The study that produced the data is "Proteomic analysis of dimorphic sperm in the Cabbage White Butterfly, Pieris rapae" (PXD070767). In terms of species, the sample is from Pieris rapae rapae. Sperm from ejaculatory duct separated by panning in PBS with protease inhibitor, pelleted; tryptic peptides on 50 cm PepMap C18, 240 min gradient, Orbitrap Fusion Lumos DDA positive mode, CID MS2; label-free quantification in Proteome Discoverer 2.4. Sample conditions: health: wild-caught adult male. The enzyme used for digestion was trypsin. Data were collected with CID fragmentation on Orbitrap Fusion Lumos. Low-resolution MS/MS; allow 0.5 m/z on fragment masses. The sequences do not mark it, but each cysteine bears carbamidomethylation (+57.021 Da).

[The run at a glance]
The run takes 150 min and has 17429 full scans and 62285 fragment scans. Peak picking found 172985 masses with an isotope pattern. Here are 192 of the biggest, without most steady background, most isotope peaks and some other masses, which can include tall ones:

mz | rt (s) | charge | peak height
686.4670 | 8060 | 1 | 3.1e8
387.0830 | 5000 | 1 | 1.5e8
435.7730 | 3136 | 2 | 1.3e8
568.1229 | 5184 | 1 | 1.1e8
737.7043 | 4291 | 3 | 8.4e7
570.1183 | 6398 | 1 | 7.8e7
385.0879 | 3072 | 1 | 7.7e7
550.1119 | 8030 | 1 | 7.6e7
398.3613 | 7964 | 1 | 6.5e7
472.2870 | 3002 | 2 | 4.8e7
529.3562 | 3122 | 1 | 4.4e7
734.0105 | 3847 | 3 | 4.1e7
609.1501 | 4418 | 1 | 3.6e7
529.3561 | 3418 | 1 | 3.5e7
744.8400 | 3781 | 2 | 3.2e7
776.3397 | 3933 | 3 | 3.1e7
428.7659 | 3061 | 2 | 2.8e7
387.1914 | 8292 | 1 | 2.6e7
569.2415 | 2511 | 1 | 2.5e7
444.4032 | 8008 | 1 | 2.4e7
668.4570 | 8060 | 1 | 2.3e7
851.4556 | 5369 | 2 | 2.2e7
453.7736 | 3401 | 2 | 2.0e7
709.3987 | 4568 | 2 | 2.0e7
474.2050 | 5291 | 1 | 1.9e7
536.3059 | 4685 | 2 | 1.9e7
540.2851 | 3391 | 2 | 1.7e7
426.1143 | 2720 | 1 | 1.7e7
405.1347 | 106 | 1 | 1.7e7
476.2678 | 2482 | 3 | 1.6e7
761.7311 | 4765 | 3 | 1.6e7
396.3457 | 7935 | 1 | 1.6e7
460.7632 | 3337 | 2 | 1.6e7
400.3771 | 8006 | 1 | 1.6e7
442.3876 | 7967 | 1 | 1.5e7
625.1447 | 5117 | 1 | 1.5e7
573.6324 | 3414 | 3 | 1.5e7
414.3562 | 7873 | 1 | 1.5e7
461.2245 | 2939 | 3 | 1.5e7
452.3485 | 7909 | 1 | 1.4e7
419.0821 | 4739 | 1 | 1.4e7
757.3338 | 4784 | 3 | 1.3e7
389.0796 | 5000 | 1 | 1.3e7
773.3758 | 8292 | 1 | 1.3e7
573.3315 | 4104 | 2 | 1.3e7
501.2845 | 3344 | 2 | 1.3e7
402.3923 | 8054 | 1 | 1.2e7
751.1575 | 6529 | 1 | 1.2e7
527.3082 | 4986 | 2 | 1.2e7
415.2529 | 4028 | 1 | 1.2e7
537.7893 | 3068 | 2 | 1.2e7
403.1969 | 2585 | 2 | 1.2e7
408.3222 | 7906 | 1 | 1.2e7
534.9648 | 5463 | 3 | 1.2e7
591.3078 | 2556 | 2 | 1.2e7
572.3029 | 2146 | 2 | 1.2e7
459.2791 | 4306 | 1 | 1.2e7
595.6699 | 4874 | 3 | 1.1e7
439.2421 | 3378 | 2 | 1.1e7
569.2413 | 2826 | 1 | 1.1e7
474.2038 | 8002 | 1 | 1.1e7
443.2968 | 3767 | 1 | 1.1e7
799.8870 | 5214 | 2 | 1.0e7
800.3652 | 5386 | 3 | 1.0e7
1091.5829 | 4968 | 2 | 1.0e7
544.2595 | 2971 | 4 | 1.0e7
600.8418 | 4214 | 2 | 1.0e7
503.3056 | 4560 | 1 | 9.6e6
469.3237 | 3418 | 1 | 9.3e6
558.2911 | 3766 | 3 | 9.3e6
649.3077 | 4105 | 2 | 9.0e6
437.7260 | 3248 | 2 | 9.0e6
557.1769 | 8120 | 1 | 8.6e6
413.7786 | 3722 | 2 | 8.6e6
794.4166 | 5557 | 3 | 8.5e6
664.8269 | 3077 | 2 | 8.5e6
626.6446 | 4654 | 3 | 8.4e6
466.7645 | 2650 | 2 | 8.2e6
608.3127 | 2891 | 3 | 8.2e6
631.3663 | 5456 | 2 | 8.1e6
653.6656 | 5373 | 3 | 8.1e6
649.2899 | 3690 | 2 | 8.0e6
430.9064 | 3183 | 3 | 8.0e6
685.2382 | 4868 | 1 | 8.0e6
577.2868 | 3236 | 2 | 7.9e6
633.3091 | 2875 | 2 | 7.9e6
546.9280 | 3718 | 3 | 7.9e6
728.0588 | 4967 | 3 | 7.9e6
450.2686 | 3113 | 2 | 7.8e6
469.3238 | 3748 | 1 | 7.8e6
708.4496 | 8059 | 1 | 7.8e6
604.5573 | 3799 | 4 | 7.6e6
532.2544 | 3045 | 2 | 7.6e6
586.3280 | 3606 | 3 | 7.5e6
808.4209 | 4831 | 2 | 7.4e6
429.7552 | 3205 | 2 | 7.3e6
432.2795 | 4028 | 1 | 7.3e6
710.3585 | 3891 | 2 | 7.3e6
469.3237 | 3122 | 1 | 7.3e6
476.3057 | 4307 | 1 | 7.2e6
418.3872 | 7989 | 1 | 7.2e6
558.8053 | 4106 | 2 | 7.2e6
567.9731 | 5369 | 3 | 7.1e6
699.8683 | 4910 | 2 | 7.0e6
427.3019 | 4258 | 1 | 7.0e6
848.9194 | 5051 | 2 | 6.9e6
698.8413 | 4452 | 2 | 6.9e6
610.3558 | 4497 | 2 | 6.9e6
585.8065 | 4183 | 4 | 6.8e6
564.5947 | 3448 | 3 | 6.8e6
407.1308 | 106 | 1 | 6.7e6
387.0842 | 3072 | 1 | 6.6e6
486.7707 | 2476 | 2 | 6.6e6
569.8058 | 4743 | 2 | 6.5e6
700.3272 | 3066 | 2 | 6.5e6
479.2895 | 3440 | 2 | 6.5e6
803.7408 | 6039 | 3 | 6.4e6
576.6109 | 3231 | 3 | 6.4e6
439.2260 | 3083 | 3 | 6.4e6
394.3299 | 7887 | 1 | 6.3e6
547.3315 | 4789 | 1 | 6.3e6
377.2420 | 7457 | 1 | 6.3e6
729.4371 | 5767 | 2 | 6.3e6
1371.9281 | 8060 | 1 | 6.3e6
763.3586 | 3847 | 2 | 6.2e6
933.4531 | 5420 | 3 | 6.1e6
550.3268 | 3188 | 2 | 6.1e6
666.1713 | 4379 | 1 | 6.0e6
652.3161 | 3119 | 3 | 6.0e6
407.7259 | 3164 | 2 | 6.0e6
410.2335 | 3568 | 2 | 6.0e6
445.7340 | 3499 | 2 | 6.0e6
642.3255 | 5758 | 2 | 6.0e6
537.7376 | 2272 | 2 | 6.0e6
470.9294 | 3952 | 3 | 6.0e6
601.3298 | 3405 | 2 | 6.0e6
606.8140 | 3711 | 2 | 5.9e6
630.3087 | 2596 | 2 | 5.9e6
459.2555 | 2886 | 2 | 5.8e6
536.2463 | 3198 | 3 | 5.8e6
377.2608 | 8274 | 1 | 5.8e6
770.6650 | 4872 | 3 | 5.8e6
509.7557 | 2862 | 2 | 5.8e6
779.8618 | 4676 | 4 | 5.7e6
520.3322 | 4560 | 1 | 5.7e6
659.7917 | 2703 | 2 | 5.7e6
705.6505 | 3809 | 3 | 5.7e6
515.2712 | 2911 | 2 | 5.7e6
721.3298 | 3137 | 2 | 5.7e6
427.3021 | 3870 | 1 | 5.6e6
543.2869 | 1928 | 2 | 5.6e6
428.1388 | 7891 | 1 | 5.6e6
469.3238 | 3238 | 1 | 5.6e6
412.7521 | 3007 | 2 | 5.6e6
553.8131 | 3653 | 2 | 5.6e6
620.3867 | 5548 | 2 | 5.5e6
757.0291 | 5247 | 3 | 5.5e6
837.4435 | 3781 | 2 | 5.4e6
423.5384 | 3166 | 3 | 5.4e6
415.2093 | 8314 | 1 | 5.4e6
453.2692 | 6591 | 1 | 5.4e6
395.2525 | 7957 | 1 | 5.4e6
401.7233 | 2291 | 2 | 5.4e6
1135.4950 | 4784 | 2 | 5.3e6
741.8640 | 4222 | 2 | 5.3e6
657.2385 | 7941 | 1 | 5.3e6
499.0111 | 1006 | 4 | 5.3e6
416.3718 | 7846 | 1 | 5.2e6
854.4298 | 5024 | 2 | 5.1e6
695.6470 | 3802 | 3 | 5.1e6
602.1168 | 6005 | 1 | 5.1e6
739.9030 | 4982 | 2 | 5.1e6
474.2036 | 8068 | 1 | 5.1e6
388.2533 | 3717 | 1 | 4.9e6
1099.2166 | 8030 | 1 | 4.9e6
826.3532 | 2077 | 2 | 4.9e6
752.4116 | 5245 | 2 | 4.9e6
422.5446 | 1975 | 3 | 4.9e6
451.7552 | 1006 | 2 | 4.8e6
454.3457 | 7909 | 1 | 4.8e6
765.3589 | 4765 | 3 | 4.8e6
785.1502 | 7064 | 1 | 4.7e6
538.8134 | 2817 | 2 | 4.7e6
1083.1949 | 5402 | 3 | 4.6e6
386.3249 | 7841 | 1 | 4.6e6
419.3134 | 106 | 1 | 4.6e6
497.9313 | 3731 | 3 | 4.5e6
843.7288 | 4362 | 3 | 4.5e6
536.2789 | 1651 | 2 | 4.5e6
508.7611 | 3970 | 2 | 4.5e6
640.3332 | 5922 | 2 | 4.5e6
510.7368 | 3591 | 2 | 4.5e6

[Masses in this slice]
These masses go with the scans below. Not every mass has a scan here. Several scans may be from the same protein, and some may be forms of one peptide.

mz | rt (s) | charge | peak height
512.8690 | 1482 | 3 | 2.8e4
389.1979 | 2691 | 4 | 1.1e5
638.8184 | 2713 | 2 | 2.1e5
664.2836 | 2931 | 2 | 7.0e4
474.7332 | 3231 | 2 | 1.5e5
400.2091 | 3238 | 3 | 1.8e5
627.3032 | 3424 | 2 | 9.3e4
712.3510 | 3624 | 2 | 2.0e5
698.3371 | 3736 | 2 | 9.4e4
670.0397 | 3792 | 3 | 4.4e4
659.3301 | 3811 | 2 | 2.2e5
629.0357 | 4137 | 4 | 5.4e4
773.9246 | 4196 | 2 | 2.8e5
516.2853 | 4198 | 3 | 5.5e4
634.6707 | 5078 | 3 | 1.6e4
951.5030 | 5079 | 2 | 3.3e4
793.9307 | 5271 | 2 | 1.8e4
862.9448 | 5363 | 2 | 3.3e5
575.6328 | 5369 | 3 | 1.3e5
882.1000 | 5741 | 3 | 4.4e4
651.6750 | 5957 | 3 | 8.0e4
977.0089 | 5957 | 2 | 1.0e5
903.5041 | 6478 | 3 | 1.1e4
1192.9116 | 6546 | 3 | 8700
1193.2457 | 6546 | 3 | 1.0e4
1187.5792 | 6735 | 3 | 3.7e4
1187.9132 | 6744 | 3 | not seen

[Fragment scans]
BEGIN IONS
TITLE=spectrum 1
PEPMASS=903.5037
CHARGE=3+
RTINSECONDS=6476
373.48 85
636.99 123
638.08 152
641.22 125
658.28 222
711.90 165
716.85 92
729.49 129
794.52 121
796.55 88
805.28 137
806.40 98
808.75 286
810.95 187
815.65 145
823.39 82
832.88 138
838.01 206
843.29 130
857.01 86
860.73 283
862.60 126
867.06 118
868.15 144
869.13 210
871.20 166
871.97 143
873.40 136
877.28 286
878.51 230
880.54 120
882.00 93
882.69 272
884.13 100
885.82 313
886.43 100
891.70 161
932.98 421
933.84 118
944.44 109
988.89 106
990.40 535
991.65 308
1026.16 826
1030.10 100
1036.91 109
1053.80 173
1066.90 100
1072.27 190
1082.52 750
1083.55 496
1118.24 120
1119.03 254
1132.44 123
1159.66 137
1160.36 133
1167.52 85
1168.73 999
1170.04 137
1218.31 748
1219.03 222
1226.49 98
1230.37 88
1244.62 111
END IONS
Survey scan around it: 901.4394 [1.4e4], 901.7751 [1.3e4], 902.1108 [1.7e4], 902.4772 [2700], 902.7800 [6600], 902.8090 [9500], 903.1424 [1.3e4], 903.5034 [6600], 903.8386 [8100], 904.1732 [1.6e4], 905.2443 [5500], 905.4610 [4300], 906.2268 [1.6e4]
Best match: CIVTALADPNTFLLDPLLELKPVR (confidence 90%)
Marked peaks: 658.28 [b6] | 729.49 [b7] | 862.60 [b16-H2O 2+] | 932.98 [y16 2+] | 990.40 [y17 2+] | 1026.16 [y18 2+] | 1082.52 [y19 2+] | 1118.24 [y20 2+] | 1168.73 [y21 2+] | 1218.31 [y22 2+ or b22 2+]

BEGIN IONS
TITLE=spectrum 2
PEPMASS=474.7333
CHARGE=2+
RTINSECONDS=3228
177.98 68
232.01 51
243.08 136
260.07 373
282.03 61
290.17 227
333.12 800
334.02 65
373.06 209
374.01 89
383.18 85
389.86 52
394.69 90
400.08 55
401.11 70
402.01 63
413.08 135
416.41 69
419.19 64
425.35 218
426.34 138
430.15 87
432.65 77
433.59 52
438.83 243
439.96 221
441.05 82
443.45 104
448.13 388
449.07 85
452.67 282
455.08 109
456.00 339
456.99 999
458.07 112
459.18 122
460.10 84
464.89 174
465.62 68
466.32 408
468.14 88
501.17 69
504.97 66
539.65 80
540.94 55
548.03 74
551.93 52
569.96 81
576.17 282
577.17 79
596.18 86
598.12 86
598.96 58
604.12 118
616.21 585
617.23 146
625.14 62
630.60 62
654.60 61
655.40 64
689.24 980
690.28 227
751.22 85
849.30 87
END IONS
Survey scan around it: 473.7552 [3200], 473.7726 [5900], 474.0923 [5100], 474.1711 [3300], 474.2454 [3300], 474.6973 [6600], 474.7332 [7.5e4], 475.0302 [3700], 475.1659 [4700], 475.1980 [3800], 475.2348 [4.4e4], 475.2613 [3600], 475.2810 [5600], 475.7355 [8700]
Best match: VCIQDWK (confidence 98%)
Marked peaks: 232.01 [a2] | 260.07 [b2] | 333.12 [y2] | 373.06 [b3] | 425.35 [y6 2+] | 430.15 [y3-H2O] | 448.13 [y3] | 449.07 [y3 13C] | 465.62 [parent-H2O 2+] | 501.17 [b4] | 576.17 [y4] | 577.17 [y4 13C] | 598.12 [b5-H2O] | 616.21 [b5] | 617.23 [b5 13C] | 689.24 [y5] | 690.28 [y5 13C] | 849.30 [y6]

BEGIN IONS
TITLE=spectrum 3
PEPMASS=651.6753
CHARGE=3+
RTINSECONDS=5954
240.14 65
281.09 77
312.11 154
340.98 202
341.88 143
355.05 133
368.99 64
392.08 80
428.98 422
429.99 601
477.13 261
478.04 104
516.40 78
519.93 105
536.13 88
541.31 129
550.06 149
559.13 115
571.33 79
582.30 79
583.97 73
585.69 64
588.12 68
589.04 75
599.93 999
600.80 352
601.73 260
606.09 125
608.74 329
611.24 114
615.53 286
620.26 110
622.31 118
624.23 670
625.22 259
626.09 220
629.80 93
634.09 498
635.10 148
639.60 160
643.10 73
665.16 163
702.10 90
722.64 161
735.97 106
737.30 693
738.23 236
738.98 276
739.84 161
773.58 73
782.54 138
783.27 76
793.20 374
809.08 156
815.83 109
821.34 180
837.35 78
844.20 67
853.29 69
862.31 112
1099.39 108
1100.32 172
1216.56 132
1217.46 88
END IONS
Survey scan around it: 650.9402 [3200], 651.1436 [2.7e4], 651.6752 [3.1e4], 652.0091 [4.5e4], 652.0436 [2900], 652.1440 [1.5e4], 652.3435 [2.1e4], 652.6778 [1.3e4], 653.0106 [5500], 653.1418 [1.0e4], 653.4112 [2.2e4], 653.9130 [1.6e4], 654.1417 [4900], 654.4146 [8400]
Best match: IVVPNFICSSVLFSADGK (confidence 90%)
Marked peaks: 312.11 [b3] | 368.99 [y7 2+] | 477.13 [y5] | 478.04 [y5 13C] | 559.13 [b10 2+] | 585.69 [y11 2+] | 599.93 [b11-H2O 2+] | 608.74 [b11 2+] | 624.23 [y6] | 625.22 [y6 13C] | 665.16 [b12 2+] | 737.30 [y7] | 738.23 [y7 13C] | 738.98 [b13 2+] | 782.54 [b14 2+] | 783.27 [b7] | 809.08 [b15-H2O 2+] | 821.34 [y15 2+] | 1216.56 [b11] | 1217.46 [b11 13C]

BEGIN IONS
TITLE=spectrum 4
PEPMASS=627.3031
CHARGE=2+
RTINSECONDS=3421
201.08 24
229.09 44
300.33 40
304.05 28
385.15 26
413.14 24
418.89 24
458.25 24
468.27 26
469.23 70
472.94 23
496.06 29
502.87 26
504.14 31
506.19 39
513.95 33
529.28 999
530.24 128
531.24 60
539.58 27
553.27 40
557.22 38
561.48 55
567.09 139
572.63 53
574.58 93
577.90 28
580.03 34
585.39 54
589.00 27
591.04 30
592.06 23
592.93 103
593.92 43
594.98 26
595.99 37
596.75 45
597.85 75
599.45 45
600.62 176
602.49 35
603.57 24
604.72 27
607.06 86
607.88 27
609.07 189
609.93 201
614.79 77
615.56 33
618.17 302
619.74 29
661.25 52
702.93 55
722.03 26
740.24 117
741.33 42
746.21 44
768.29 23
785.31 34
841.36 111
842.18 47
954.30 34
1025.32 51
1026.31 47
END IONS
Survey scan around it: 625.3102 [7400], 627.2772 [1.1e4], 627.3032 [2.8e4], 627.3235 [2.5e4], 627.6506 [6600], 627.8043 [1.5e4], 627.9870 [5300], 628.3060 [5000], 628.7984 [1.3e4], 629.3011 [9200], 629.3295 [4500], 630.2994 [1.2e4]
Best match: VEALTFSSDER (confidence 99%)
Marked peaks: 201.08 [a2] | 229.09 [b2] | 304.05 [y2] | 385.15 [a4] | 413.14 [b4] | 506.19 [y4] | 592.93 [y5] | 593.92 [y5 13C] | 618.17 [parent-H2O 2+] | 661.25 [b6] | 740.24 [y6] | 741.33 [y6 13C] | 841.36 [y7] | 842.18 [y7 13C] | 954.30 [y8] | 1025.32 [y9]

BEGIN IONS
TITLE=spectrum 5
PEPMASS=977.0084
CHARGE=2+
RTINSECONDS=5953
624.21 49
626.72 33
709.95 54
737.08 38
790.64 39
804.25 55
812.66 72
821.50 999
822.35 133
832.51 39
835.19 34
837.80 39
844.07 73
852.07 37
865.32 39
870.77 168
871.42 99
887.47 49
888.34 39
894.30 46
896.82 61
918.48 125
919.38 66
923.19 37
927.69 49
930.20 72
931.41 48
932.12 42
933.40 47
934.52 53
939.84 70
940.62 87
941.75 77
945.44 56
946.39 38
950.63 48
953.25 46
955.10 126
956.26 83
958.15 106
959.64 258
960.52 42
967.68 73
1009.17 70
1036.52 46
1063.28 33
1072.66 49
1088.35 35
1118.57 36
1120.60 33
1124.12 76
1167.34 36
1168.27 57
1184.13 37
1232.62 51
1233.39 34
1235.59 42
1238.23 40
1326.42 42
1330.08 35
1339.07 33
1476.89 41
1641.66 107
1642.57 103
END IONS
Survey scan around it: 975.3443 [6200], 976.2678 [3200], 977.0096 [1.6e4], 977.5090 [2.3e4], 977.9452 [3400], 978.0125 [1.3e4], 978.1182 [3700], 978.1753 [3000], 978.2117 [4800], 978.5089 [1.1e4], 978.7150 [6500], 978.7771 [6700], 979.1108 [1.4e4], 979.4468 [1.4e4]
Best match: IVVPNFICSSVLFSADGK (confidence 90%)
Marked peaks: 624.21 [y6] | 821.50 [y15 2+] | 870.77 [y16 2+] | 1476.89 [b13] | 1641.66 [y15] | 1642.57 [y15 13C]

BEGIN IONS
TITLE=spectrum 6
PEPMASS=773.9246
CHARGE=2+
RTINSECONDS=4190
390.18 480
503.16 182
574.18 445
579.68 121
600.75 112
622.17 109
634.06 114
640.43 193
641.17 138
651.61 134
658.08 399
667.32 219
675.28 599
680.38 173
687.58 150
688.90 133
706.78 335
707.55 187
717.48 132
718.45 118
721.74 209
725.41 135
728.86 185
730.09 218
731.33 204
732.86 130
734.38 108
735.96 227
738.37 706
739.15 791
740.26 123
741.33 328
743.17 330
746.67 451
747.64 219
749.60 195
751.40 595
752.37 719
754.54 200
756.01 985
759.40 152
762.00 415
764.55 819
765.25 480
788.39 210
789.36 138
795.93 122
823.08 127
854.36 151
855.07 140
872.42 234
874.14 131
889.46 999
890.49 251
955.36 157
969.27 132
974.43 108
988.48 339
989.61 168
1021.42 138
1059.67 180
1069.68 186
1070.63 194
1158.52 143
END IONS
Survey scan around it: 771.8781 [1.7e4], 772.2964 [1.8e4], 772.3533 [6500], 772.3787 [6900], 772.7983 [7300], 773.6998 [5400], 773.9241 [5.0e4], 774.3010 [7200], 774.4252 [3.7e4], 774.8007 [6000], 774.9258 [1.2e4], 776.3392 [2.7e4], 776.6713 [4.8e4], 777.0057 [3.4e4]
Best match: LTTGDAVTLTALSQR (confidence 99%)
Marked peaks: 390.18 [y3] | 503.16 [y4] | 574.18 [y5] | 675.28 [y6] | 717.48 [y14 2+] | 741.33 [b8-H2O] | 759.40 [b8] | 764.55 [parent-H2O 2+] | 788.39 [y7] | 789.36 [y7 13C] | 854.36 [b9-H2O] | 872.42 [b9] | 889.46 [y8] | 890.49 [y8 13C] | 955.36 [b10-H2O] | 988.48 [y9] | 989.61 [y9 13C] | 1059.67 [y10]

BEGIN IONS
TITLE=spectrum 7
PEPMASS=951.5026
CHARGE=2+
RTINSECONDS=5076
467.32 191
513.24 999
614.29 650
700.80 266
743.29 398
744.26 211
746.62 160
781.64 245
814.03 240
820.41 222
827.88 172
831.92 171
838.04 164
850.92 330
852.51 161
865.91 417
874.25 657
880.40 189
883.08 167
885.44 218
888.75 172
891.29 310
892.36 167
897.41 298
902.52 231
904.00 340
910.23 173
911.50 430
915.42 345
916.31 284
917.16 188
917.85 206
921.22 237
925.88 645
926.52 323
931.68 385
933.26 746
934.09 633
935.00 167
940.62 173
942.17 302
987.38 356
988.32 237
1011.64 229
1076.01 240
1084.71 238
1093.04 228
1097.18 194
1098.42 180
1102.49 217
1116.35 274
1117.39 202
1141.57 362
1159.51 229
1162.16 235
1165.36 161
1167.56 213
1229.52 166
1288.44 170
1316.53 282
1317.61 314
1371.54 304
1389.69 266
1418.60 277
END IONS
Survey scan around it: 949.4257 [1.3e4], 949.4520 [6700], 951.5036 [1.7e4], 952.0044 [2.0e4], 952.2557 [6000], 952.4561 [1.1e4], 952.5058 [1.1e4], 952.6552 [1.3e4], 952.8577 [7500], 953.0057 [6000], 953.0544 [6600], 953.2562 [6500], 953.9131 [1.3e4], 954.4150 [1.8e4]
Best match: LNGSITSLEIMETPQLR (confidence 99%)
Marked peaks: 513.24 [y4] | 614.29 [y5] | 743.29 [y6] | 744.26 [y6 13C] | 838.04 [y15 2+] | 874.25 [y7] | 897.41 [b9-H2O] | 915.42 [b9] | 942.17 [parent-H2O 2+] | 987.38 [y8] | 988.32 [y8 13C] | 1116.35 [y9] | 1117.39 [y9 13C] | 1159.51 [b11] | 1229.52 [y10] | 1288.44 [b12] | 1316.53 [y11] | 1371.54 [b13-H2O] | 1389.69 [b13]

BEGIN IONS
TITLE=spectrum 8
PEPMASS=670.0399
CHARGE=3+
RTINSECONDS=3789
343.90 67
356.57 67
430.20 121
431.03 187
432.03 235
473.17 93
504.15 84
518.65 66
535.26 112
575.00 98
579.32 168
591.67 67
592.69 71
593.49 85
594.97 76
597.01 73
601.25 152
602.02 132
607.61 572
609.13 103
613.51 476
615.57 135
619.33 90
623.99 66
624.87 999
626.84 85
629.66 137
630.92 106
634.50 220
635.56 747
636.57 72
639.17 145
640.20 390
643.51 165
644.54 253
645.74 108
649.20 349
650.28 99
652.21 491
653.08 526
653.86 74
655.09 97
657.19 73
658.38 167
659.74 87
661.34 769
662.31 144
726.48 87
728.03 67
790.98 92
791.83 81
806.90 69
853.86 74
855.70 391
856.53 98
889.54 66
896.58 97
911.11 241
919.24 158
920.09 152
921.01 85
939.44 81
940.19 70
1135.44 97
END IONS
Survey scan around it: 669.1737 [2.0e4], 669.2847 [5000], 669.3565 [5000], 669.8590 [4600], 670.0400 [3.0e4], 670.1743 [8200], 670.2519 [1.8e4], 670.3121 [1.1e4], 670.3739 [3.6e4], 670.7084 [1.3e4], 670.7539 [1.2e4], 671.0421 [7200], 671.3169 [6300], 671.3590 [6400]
Best match: GLQEELRLPLEEKPTQK (confidence 99%)
Marked peaks: 430.20 [y7 2+] | 473.17 [y4] | 518.65 [b9 2+] | 535.26 [y9 2+] | 601.25 [y5] | 613.51 [y15 3+] | 630.92 [b11-H2O 2+] | 640.20 [b11 2+] | 726.48 [y12 2+] | 790.98 [y13 2+] | 855.70 [y14 2+] | 939.44 [b8]

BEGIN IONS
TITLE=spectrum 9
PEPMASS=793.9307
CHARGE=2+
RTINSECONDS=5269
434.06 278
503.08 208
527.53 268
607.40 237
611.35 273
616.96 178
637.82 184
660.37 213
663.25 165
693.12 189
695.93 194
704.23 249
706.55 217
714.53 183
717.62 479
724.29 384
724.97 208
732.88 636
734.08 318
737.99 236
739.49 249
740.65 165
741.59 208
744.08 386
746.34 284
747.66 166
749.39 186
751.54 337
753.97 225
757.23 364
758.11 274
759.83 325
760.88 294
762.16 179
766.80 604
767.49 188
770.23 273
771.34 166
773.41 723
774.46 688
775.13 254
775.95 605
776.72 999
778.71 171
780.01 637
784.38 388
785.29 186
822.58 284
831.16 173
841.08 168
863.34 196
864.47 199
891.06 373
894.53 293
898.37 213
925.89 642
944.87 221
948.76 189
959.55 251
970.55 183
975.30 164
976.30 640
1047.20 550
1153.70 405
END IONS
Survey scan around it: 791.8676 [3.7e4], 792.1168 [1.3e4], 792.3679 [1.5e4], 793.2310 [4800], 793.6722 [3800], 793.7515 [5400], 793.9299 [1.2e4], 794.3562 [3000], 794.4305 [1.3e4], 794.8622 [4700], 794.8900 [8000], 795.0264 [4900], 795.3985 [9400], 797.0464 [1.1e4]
Best match: VVDLLALNSDIVCR (confidence 99%)
Marked peaks: 434.06 [y3] | 611.35 [b6] | 724.29 [b7] | 749.39 [y6] | 863.34 [y7] | 976.30 [y8] | 1047.20 [y9]

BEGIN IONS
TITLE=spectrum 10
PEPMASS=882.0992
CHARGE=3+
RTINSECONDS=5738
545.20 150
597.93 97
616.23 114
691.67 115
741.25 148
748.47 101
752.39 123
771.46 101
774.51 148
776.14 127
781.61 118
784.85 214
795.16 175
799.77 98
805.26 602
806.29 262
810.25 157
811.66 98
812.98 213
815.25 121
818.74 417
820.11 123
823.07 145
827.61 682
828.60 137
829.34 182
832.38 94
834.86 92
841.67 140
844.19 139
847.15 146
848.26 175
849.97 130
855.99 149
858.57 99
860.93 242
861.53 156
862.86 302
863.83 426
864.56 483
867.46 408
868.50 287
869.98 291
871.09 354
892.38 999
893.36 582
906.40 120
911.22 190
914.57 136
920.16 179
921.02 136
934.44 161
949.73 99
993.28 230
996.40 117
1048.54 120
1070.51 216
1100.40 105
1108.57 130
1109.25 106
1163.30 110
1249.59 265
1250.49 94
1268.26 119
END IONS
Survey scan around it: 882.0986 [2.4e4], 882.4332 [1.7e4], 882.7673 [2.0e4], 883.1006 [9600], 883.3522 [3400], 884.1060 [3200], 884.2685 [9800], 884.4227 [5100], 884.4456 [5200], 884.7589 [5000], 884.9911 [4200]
Best match: DSTTTAELYKELEDGVSPYVGELK (confidence 90%)
Marked peaks: 545.20 [y5] | 805.26 [y7] | 806.29 [y7 13C] | 827.61 [b15 2+] | 892.38 [y8] | 893.36 [y8 13C] | 1048.54 [y10] | 1249.59 [b23 2+]

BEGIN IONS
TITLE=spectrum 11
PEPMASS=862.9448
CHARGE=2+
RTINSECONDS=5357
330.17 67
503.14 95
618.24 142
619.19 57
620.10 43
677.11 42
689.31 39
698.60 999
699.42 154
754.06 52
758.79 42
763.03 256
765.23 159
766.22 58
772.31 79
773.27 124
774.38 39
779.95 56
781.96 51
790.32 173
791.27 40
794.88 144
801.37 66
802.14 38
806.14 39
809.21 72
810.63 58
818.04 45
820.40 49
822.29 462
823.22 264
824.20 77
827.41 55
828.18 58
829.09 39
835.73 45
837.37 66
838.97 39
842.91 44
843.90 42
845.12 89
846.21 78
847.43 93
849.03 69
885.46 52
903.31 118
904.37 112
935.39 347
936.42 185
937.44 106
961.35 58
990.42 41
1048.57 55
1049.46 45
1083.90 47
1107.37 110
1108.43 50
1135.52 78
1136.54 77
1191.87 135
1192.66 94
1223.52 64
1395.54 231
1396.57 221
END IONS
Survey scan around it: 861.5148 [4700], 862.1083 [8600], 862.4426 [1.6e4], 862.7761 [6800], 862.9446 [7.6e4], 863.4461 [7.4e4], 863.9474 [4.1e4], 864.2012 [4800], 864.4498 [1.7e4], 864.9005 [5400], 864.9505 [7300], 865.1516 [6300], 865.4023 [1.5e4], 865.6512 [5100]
Best match: SLEPYSIIGFDGSAIR (confidence 99%)
Marked peaks: 330.17 [b3] | 503.14 [y5] | 618.24 [y6] | 619.19 [y6 13C] | 677.11 [b6] | 698.60 [y13 2+] | 763.03 [y14 2+] | 765.23 [y7] | 766.22 [y7 13C] | 772.31 [b7-H2O] | 773.27 [b7-NH3] | 774.38 [b7-NH3 13C] | 790.32 [b7] | 791.27 [b7 13C] | 822.29 [y8] | 823.22 [y8 13C] | 885.46 [b8-H2O] | 903.31 [b8] | 935.39 [y9] | 936.42 [y9 13C] | 1048.57 [y10] | 1049.46 [y10 13C] | 1107.37 [b10] | 1108.43 [b10 13C] | 1135.52 [y11] | 1395.54 [y13] | 1396.57 [y13 13C]

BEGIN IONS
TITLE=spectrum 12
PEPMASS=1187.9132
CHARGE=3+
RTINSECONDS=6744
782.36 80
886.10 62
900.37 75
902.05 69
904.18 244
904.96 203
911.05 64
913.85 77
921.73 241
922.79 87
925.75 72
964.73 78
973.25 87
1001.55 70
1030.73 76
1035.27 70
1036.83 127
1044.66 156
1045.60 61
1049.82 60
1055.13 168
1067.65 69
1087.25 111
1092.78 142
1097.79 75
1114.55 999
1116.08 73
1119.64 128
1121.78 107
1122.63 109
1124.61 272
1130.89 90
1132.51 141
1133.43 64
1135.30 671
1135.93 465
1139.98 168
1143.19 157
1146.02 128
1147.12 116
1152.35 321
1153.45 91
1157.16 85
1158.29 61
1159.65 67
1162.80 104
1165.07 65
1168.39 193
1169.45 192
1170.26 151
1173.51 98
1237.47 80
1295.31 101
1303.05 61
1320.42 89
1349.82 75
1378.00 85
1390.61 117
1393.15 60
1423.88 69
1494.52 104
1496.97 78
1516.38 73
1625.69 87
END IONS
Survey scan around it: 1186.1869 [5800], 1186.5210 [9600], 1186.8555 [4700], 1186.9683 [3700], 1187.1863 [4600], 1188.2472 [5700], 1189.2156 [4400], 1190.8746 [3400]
Best match: no reliable match

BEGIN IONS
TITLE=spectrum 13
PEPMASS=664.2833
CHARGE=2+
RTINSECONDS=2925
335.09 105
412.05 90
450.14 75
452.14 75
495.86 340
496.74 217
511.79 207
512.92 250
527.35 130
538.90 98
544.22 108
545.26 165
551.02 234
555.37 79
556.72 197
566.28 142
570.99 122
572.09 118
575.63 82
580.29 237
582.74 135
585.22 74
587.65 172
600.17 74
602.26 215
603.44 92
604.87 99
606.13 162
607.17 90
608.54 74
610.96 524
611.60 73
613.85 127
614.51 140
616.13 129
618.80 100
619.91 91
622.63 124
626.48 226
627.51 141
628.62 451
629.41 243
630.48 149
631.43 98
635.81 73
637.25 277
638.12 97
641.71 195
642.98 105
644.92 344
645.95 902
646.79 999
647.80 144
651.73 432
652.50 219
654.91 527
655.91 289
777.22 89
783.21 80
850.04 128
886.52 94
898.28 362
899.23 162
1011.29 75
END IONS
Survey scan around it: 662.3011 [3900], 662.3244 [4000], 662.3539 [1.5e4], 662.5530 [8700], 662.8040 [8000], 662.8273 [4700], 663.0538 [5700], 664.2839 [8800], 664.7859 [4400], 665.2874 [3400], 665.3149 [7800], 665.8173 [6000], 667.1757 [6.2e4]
Best match: GTSALDMTTDCR (confidence 99%)
Marked peaks: 335.09 [y2] | 412.05 [b5-H2O] | 450.14 [y3] | 545.26 [b6] | 551.02 [y4] | 585.22 [y10 2+] | 635.81 [y11 2+] | 654.91 [parent-H2O 2+] | 777.22 [b8] | 783.21 [y6] | 898.28 [y7] | 899.23 [y7 13C] | 1011.29 [y8]

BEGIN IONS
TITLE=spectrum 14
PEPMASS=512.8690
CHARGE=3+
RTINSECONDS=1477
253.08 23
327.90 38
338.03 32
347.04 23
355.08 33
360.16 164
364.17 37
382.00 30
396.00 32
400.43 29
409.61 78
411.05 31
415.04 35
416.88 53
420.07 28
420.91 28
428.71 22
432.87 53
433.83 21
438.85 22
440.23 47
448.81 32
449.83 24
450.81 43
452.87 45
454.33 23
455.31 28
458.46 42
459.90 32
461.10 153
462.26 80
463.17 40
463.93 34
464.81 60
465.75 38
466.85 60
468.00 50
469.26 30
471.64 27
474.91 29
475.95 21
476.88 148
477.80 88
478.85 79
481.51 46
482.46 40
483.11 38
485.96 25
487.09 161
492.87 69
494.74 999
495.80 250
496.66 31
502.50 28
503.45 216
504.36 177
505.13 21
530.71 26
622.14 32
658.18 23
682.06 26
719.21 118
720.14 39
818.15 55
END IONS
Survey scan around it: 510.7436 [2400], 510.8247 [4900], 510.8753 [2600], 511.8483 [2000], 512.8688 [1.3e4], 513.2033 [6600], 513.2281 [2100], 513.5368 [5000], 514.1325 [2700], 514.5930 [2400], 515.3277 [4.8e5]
Best match: SSVHSCCPCDTAR (confidence 90%)
Marked peaks: 347.04 [y3] | 360.16 [y6 2+] | 411.05 [b4] | 622.14 [y5] | 658.18 [b6] | 719.21 [y6] | 720.14 [y6 13C] | 818.15 [b7]

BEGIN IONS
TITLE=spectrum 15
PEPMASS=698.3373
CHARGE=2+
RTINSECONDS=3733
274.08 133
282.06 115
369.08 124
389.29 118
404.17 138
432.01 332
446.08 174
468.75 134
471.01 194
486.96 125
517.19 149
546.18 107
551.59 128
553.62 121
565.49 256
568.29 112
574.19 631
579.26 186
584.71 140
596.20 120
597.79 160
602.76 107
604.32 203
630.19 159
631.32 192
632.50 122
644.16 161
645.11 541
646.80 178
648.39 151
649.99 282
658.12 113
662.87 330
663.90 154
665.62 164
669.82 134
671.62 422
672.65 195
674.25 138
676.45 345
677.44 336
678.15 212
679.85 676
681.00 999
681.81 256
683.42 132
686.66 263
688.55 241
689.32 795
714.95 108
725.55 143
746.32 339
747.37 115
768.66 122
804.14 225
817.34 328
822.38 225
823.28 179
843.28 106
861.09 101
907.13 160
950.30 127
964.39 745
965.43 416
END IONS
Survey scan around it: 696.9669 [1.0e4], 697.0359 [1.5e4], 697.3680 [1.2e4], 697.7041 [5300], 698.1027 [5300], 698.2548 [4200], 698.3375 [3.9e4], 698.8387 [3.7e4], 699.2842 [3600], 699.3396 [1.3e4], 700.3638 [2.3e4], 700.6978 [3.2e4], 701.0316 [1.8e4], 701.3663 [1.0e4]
Best match: GMSGVFATAGAGDVR (confidence 99%)
Marked peaks: 274.08 [y2] | 389.29 [y3] | 404.17 [a5] | 432.01 [b5] | 446.08 [y4] | 517.19 [y5] | 574.19 [y6] | 579.26 [b6] | 604.32 [y13 2+] | 645.11 [y7] | 669.82 [y14 2+] | 689.32 [parent-H2O 2+] | 746.32 [y8] | 747.37 [y8 13C] | 817.34 [y9] | 822.38 [b9] | 950.30 [b11] | 964.39 [y10] | 965.43 [y10 13C]

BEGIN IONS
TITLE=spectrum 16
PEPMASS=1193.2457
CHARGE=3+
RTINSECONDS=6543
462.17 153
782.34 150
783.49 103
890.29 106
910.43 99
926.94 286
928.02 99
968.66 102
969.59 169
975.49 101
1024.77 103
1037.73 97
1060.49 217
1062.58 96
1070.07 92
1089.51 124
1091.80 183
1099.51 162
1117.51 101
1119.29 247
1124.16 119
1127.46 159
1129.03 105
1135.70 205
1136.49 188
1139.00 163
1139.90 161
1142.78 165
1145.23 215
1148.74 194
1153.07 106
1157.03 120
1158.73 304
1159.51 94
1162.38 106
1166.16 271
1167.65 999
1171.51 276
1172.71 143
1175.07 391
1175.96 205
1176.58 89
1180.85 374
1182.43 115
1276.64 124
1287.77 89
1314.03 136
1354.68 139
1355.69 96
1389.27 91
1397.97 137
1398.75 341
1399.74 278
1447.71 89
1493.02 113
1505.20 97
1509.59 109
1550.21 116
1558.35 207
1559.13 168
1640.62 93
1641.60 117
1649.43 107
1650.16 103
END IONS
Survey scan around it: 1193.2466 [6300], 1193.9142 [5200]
Best match: SPVSAIQVSPNNM(+15.99)EAVSAGTDGSCIIWDLVSLSR with an M+1 precursor (confidence 60%)
Marked peaks: 462.17 [y4] | 782.34 [b8] | 975.49 [y8] | 1062.58 [b11-H2O] | 1099.51 [b23-H2O 2+] | 1176.58 [b12-H2O] | 1354.68 [y25 2+] | 1447.71 [y27 2+] | 1558.35 [b30 2+] | 1640.62 [b16] | 1641.60 [b16 13C] | 1649.43 [b32-H2O 2+]

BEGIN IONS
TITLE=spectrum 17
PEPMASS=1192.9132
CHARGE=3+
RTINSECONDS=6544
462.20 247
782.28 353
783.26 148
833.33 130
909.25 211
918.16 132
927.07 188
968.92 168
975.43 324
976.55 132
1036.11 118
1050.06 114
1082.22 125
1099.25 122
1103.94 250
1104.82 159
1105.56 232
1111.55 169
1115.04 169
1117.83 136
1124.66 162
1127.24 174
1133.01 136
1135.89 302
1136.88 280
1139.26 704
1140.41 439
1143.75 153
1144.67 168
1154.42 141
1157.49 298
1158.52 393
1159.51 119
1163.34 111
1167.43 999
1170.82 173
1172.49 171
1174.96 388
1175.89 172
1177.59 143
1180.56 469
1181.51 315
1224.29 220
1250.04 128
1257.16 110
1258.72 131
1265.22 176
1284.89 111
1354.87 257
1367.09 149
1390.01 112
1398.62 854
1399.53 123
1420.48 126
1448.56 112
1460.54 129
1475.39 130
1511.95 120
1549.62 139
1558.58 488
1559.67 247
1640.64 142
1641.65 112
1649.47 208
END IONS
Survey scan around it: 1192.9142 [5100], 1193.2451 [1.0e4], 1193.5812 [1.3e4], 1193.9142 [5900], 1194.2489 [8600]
Best match: SPVSAIQVSPNNM(+15.99)EAVSAGTDGSCIIWDLVSLSR (confidence 60%)
Marked peaks: 462.20 [y4] | 782.28 [b8] | 783.26 [b8 13C] | 968.92 [y18 2+] | 975.43 [y8] | 976.55 [y8 13C] | 1177.59 [b12-NH3] | 1354.87 [y25 2+] | 1398.62 [y26 2+] | 1448.56 [y12] | 1511.95 [y28 2+] | 1558.58 [b30 2+] | 1640.64 [b16] | 1641.65 [b16 13C] | 1649.47 [b32-H2O 2+]

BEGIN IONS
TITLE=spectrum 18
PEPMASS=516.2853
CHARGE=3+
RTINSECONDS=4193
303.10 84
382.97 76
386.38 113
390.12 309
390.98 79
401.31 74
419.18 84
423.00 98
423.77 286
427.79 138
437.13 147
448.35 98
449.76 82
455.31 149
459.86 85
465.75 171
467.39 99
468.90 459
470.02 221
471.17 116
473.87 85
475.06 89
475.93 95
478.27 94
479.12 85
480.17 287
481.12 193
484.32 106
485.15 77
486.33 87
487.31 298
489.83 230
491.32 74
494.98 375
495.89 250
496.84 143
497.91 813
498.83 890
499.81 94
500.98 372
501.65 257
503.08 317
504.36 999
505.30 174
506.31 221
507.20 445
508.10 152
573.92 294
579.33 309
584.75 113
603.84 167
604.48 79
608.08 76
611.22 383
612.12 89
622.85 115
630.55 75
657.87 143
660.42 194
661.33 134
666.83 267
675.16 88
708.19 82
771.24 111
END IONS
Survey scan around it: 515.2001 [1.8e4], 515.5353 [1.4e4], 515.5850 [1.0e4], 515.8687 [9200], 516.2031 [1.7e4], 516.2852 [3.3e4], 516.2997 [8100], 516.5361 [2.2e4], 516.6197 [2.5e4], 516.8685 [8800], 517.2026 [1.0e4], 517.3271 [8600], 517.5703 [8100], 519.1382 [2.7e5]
The same neutral mass as scan 6, in a different charge state and at about the same time. The peaks in common include that scan's y3, y4 and y6.
Best match: LTTGDAVTLTALSQR (confidence 99%)
Marked peaks: 303.10 [y2] | 390.12 [y3] | 390.98 [y3 13C] | 487.31 [b10 2+] | 494.98 [y9 2+] | 503.08 [y4] | 579.33 [b12 2+] | 622.85 [b13 2+] | 666.83 [y13 2+] | 675.16 [y6]

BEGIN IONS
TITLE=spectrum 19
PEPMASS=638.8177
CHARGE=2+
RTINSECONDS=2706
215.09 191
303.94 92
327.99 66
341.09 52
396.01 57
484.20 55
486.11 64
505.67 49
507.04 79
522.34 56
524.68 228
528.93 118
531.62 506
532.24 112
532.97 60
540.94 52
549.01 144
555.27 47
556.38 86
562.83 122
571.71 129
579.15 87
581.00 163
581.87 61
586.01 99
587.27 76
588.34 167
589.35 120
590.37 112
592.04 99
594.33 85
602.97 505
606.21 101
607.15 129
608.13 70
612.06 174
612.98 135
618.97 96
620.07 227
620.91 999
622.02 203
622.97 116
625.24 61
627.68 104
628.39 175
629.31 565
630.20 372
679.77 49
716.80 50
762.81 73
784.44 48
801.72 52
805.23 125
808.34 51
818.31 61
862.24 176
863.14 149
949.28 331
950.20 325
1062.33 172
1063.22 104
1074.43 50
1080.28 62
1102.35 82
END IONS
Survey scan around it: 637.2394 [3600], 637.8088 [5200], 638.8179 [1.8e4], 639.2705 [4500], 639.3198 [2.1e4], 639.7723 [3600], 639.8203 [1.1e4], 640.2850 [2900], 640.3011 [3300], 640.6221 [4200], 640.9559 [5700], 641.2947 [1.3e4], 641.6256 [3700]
Best match: TLISGGCEGQVR (confidence 99%)
Marked peaks: 215.09 [b2] | 327.99 [b3] | 531.62 [y10 2+] | 588.34 [y5 or y11 2+] | 805.23 [y7] | 818.31 [b8] | 862.24 [y8] | 949.28 [y9] | 1062.33 [y10] | 1063.22 [y10 13C] | 1074.43 [a11] | 1102.35 [b11]

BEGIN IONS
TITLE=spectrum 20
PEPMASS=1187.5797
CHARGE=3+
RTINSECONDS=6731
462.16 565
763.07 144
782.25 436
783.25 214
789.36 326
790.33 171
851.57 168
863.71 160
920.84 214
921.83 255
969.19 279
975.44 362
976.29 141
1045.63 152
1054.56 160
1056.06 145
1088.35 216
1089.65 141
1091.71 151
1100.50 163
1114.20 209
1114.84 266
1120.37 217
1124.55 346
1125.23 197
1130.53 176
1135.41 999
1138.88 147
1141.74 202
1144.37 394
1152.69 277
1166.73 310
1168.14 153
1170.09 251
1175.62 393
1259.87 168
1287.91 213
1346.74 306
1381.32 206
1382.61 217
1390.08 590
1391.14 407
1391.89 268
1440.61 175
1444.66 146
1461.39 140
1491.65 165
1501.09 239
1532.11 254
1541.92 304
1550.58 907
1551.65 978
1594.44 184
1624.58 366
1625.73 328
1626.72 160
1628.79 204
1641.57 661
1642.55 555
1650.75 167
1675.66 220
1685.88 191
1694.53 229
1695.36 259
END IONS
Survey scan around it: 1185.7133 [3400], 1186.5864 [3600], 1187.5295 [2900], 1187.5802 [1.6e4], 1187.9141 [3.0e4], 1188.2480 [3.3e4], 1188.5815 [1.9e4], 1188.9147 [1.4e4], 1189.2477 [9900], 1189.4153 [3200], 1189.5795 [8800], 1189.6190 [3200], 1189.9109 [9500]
Best match: SPVSAIQVSPNNMEAVSAGTDGSCIIWDLVSLSR (confidence 60%)
Marked peaks: 462.16 [y4] | 782.25 [b8] | 783.25 [b8 13C] | 789.36 [y7] | 790.33 [y7 13C] | 920.84 [b19 2+] | 969.19 [y18 2+] | 975.44 [y8] | 976.29 [y8 13C] | 1100.50 [b23 2+] | 1346.74 [y25 2+] | 1390.08 [y26 2+] | 1444.66 [b28 2+] | 1491.65 [b29-H2O 2+] | 1501.09 [b29 2+] | 1550.58 [b30 2+] | 1624.58 [b16] | 1625.73 [b16 13C] | 1650.75 [b32 2+]

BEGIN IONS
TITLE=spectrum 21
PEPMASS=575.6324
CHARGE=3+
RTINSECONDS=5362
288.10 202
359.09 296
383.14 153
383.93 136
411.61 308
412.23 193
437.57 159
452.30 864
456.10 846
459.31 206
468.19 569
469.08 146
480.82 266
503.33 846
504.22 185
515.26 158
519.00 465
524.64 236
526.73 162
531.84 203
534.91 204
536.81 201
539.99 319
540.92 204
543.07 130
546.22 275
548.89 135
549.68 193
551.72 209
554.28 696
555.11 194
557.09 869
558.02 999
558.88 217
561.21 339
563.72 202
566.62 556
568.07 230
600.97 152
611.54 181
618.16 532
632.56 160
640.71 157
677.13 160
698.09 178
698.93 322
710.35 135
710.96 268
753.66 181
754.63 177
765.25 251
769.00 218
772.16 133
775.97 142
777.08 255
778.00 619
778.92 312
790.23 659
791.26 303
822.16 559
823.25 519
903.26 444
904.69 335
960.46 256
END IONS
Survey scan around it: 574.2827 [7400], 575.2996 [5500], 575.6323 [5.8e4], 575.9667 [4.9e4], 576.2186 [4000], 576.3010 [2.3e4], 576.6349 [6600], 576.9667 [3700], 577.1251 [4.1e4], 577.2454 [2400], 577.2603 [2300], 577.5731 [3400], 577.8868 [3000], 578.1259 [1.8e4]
The same neutral mass as scan 11, in a different charge state and at about the same time. Recurring here: that scan's b6, b7, b8, y5, y6, y7 and y8.
Best match: SLEPYSIIGFDGSAIR (confidence 99%)
Marked peaks: 288.10 [y2] | 359.09 [y3] | 411.61 [y8 2+] | 452.30 [b8 2+] | 468.19 [y9 2+] | 480.82 [b9 2+] | 503.33 [y5] | 504.22 [y5 13C] | 524.64 [y10 2+] | 554.28 [b10 2+] | 568.07 [y11 2+] | 618.16 [y6] | 677.13 [b6] | 698.09 [y13 2+] | 710.35 [b14-H2O 2+] | 765.25 [y7] | 772.16 [b7-H2O] | 775.97 [b15 2+] | 790.23 [b7] | 791.26 [b7 13C] | 822.16 [y8] | 903.26 [b8] | 960.46 [b9]

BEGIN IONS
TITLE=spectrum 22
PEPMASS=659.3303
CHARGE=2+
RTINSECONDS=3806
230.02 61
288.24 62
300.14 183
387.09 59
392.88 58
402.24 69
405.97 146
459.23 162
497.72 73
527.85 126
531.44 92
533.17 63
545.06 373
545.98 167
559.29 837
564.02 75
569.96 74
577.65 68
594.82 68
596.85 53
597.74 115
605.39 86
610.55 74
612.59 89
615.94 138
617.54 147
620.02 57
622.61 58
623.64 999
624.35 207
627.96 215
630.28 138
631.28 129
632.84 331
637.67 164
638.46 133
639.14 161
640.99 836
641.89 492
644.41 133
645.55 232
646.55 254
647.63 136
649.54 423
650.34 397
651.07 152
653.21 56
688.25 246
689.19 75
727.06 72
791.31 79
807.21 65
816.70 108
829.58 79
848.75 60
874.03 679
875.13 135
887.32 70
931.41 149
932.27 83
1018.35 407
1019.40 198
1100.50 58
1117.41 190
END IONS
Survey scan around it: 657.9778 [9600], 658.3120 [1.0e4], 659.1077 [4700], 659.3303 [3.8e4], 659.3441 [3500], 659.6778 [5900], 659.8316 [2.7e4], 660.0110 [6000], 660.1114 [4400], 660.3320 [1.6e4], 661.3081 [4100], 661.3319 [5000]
Best match: SIVSGWNDGNIR (confidence 99%)
Marked peaks: 288.24 [y2] | 300.14 [b3] | 387.09 [b4] | 402.24 [y3] | 459.23 [y4] | 559.29 [y10 2+] | 615.94 [y11 2+] | 630.28 [b6] | 688.25 [y6] | 689.19 [y6 13C] | 931.41 [y8] | 932.27 [y8 13C] | 1018.35 [y9] | 1019.40 [y9 13C] | 1100.50 [y10-NH3] | 1117.41 [y10]

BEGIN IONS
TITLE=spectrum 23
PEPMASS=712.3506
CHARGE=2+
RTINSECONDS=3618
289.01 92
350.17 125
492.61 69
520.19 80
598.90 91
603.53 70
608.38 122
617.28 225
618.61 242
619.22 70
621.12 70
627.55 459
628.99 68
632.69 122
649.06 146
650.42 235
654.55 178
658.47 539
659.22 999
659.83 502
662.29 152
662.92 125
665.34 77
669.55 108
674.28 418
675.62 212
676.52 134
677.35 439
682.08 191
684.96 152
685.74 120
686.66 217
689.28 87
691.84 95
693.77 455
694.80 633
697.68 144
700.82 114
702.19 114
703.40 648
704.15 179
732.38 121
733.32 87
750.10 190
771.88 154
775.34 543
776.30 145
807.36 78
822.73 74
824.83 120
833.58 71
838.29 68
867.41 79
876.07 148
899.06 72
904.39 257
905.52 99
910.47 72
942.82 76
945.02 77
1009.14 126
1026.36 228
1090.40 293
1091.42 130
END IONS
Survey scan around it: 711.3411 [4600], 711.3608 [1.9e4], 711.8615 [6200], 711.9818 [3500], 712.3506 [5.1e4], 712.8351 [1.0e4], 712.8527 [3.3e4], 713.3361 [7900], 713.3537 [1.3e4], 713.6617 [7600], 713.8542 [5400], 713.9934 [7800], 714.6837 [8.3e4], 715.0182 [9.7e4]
Best match: VAYWETGSGNLAR (confidence 99%)
Marked peaks: 520.19 [b4] | 617.28 [y6] | 621.12 [a5] | 627.55 [y11 2+] | 662.92 [y12 2+] | 674.28 [y7] | 703.40 [parent-H2O 2+] | 775.34 [y8] | 776.30 [y8 13C] | 807.36 [b7] | 904.39 [y9] | 905.52 [y9 13C] | 1090.40 [y10] | 1091.42 [y10 13C]

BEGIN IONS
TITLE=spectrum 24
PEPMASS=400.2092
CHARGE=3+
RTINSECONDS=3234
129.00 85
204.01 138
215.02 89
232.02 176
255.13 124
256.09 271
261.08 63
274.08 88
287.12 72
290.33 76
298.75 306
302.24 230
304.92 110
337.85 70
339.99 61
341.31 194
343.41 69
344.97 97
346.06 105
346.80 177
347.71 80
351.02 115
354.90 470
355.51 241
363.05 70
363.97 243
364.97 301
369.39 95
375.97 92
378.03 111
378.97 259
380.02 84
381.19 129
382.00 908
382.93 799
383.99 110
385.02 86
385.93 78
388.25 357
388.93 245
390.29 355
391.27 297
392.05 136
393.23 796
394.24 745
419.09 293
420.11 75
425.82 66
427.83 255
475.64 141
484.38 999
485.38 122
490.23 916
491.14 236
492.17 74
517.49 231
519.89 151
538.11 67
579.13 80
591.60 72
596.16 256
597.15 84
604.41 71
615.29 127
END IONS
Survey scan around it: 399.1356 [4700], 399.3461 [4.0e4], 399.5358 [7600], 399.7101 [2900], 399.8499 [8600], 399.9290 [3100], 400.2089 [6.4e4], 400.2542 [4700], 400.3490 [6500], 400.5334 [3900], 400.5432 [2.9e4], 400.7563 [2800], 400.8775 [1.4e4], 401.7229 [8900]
Best match: CAINHIAFPR (confidence 98%)
Marked peaks: 204.01 [a2] | 232.02 [b2] | 298.75 [b5 2+] | 302.24 [y5 2+] | 344.97 [b3] | 354.90 [b6 2+] | 419.09 [y3] | 420.11 [y3 13C] | 427.83 [y7 2+] | 484.38 [y8 2+] | 490.23 [y4] | 491.14 [y4 13C] | 519.89 [y9 2+] | 596.16 [b5] | 597.15 [b5 13C]

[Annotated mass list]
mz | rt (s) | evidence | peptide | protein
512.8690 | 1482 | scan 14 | SSVHSCCPCDTAR | Cilia- and flagella-associated protein 52 (A0A9P0SLT3)
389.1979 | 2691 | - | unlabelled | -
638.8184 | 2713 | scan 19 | TLISGGCEGQVR | Cilia- and flagella-associated protein 52 (A0A9P0SLT3)
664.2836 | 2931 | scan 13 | GTSALDMTTDCR | Cilia- and flagella-associated protein 52 (A0A9P0SLT3)
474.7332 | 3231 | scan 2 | VCIQDWK | Cilia- and flagella-associated protein 52 (A0A9P0SLT3)
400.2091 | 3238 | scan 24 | CAINHIAFPR | Cilia- and flagella-associated protein 52 (A0A9P0SLT3)
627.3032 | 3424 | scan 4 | VEALTFSSDER | Cilia- and flagella-associated protein 52 (A0A9P0SLT3)
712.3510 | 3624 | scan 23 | VAYWETGSGNLAR | Cilia- and flagella-associated protein 52 (A0A9P0SLT3)
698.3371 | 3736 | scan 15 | GMSGVFATAGAGDVR | Cilia- and flagella-associated protein 52 (A0A9P0SLT3)
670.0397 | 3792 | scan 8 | GLQEELRLPLEEKPTQK | Cilia- and flagella-associated protein 52 (A0A9P0SLT3)
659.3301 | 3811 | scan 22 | SIVSGWNDGNIR | Cilia- and flagella-associated protein 52 (A0A9P0SLT3)
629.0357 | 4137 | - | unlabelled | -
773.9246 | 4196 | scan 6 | LTTGDAVTLTALSQR | Cilia- and flagella-associated protein 52 (A0A9P0SLT3)
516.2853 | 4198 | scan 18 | LTTGDAVTLTALSQR | Cilia- and flagella-associated protein 52 (A0A9P0SLT3)
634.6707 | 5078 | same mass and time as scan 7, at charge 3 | LNGSITSLEIMETPQLR | Cilia- and flagella-associated protein 52 (A0A9P0SLT3)
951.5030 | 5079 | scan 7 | LNGSITSLEIMETPQLR | Cilia- and flagella-associated protein 52 (A0A9P0SLT3)
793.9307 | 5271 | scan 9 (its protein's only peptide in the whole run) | VVDLLALNSDIVCR | Adenylosuccinate synthetase (A0A9P0TYH4) (rests on one peptide)
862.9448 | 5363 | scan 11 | SLEPYSIIGFDGSAIR | Cilia- and flagella-associated protein 52 (A0A9P0SLT3)
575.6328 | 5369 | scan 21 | SLEPYSIIGFDGSAIR | Cilia- and flagella-associated protein 52 (A0A9P0SLT3)
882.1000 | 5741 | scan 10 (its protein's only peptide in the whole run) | DSTTTAELYKELEDGVSPYVGELK | MICOS complex subunit MIC13 (A0A821PVL4) (rests on one peptide)
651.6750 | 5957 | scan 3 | IVVPNFICSSVLFSADGK | Cilia- and flagella-associated protein 52 (A0A9P0SLT3)
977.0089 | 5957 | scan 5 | IVVPNFICSSVLFSADGK | Cilia- and flagella-associated protein 52 (A0A9P0SLT3)
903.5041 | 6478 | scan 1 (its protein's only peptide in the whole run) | CIVTALADPNTFLLDPLLELKPVR | Eukaryotic translation initiation factor 3 subunit M (A0A9P0TQK9) (rests on one peptide)
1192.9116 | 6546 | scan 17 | SPVSAIQVSPNNM(+15.99)EAVSAGTDGSCIIWDLVSLSR (uncertain) | Cilia- and flagella-associated protein 52 (A0A9P0SLT3), if the peptide is right
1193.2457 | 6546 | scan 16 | SPVSAIQVSPNNM(+15.99)EAVSAGTDGSCIIWDLVSLSR with an M+1 precursor (uncertain) | Cilia- and flagella-associated protein 52 (A0A9P0SLT3), if the peptide is right
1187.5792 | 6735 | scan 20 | SPVSAIQVSPNNMEAVSAGTDGSCIIWDLVSLSR (uncertain) | Cilia- and flagella-associated protein 52 (A0A9P0SLT3), if the peptide is right
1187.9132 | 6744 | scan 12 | unlabelled | -

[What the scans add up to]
- Scans 2, 3, 4, 5, 6, 7, 8, 11, 13, 14, 15, 18, 19, 21, 22, 23 and 24: 14 peptides of Cilia- and flagella-associated protein 52 (PIBRA_LOCUS979, A0A9P0SLT3, Pieris brassicae). These scans cover residues 5-20, 39-45, 106-116, 148-162, 321-337, 371-395, 408-437, 457-480, 564-576, 678-694 and 721-733 of its 777 residues. Scans 16, 17 and 20 may belong here too.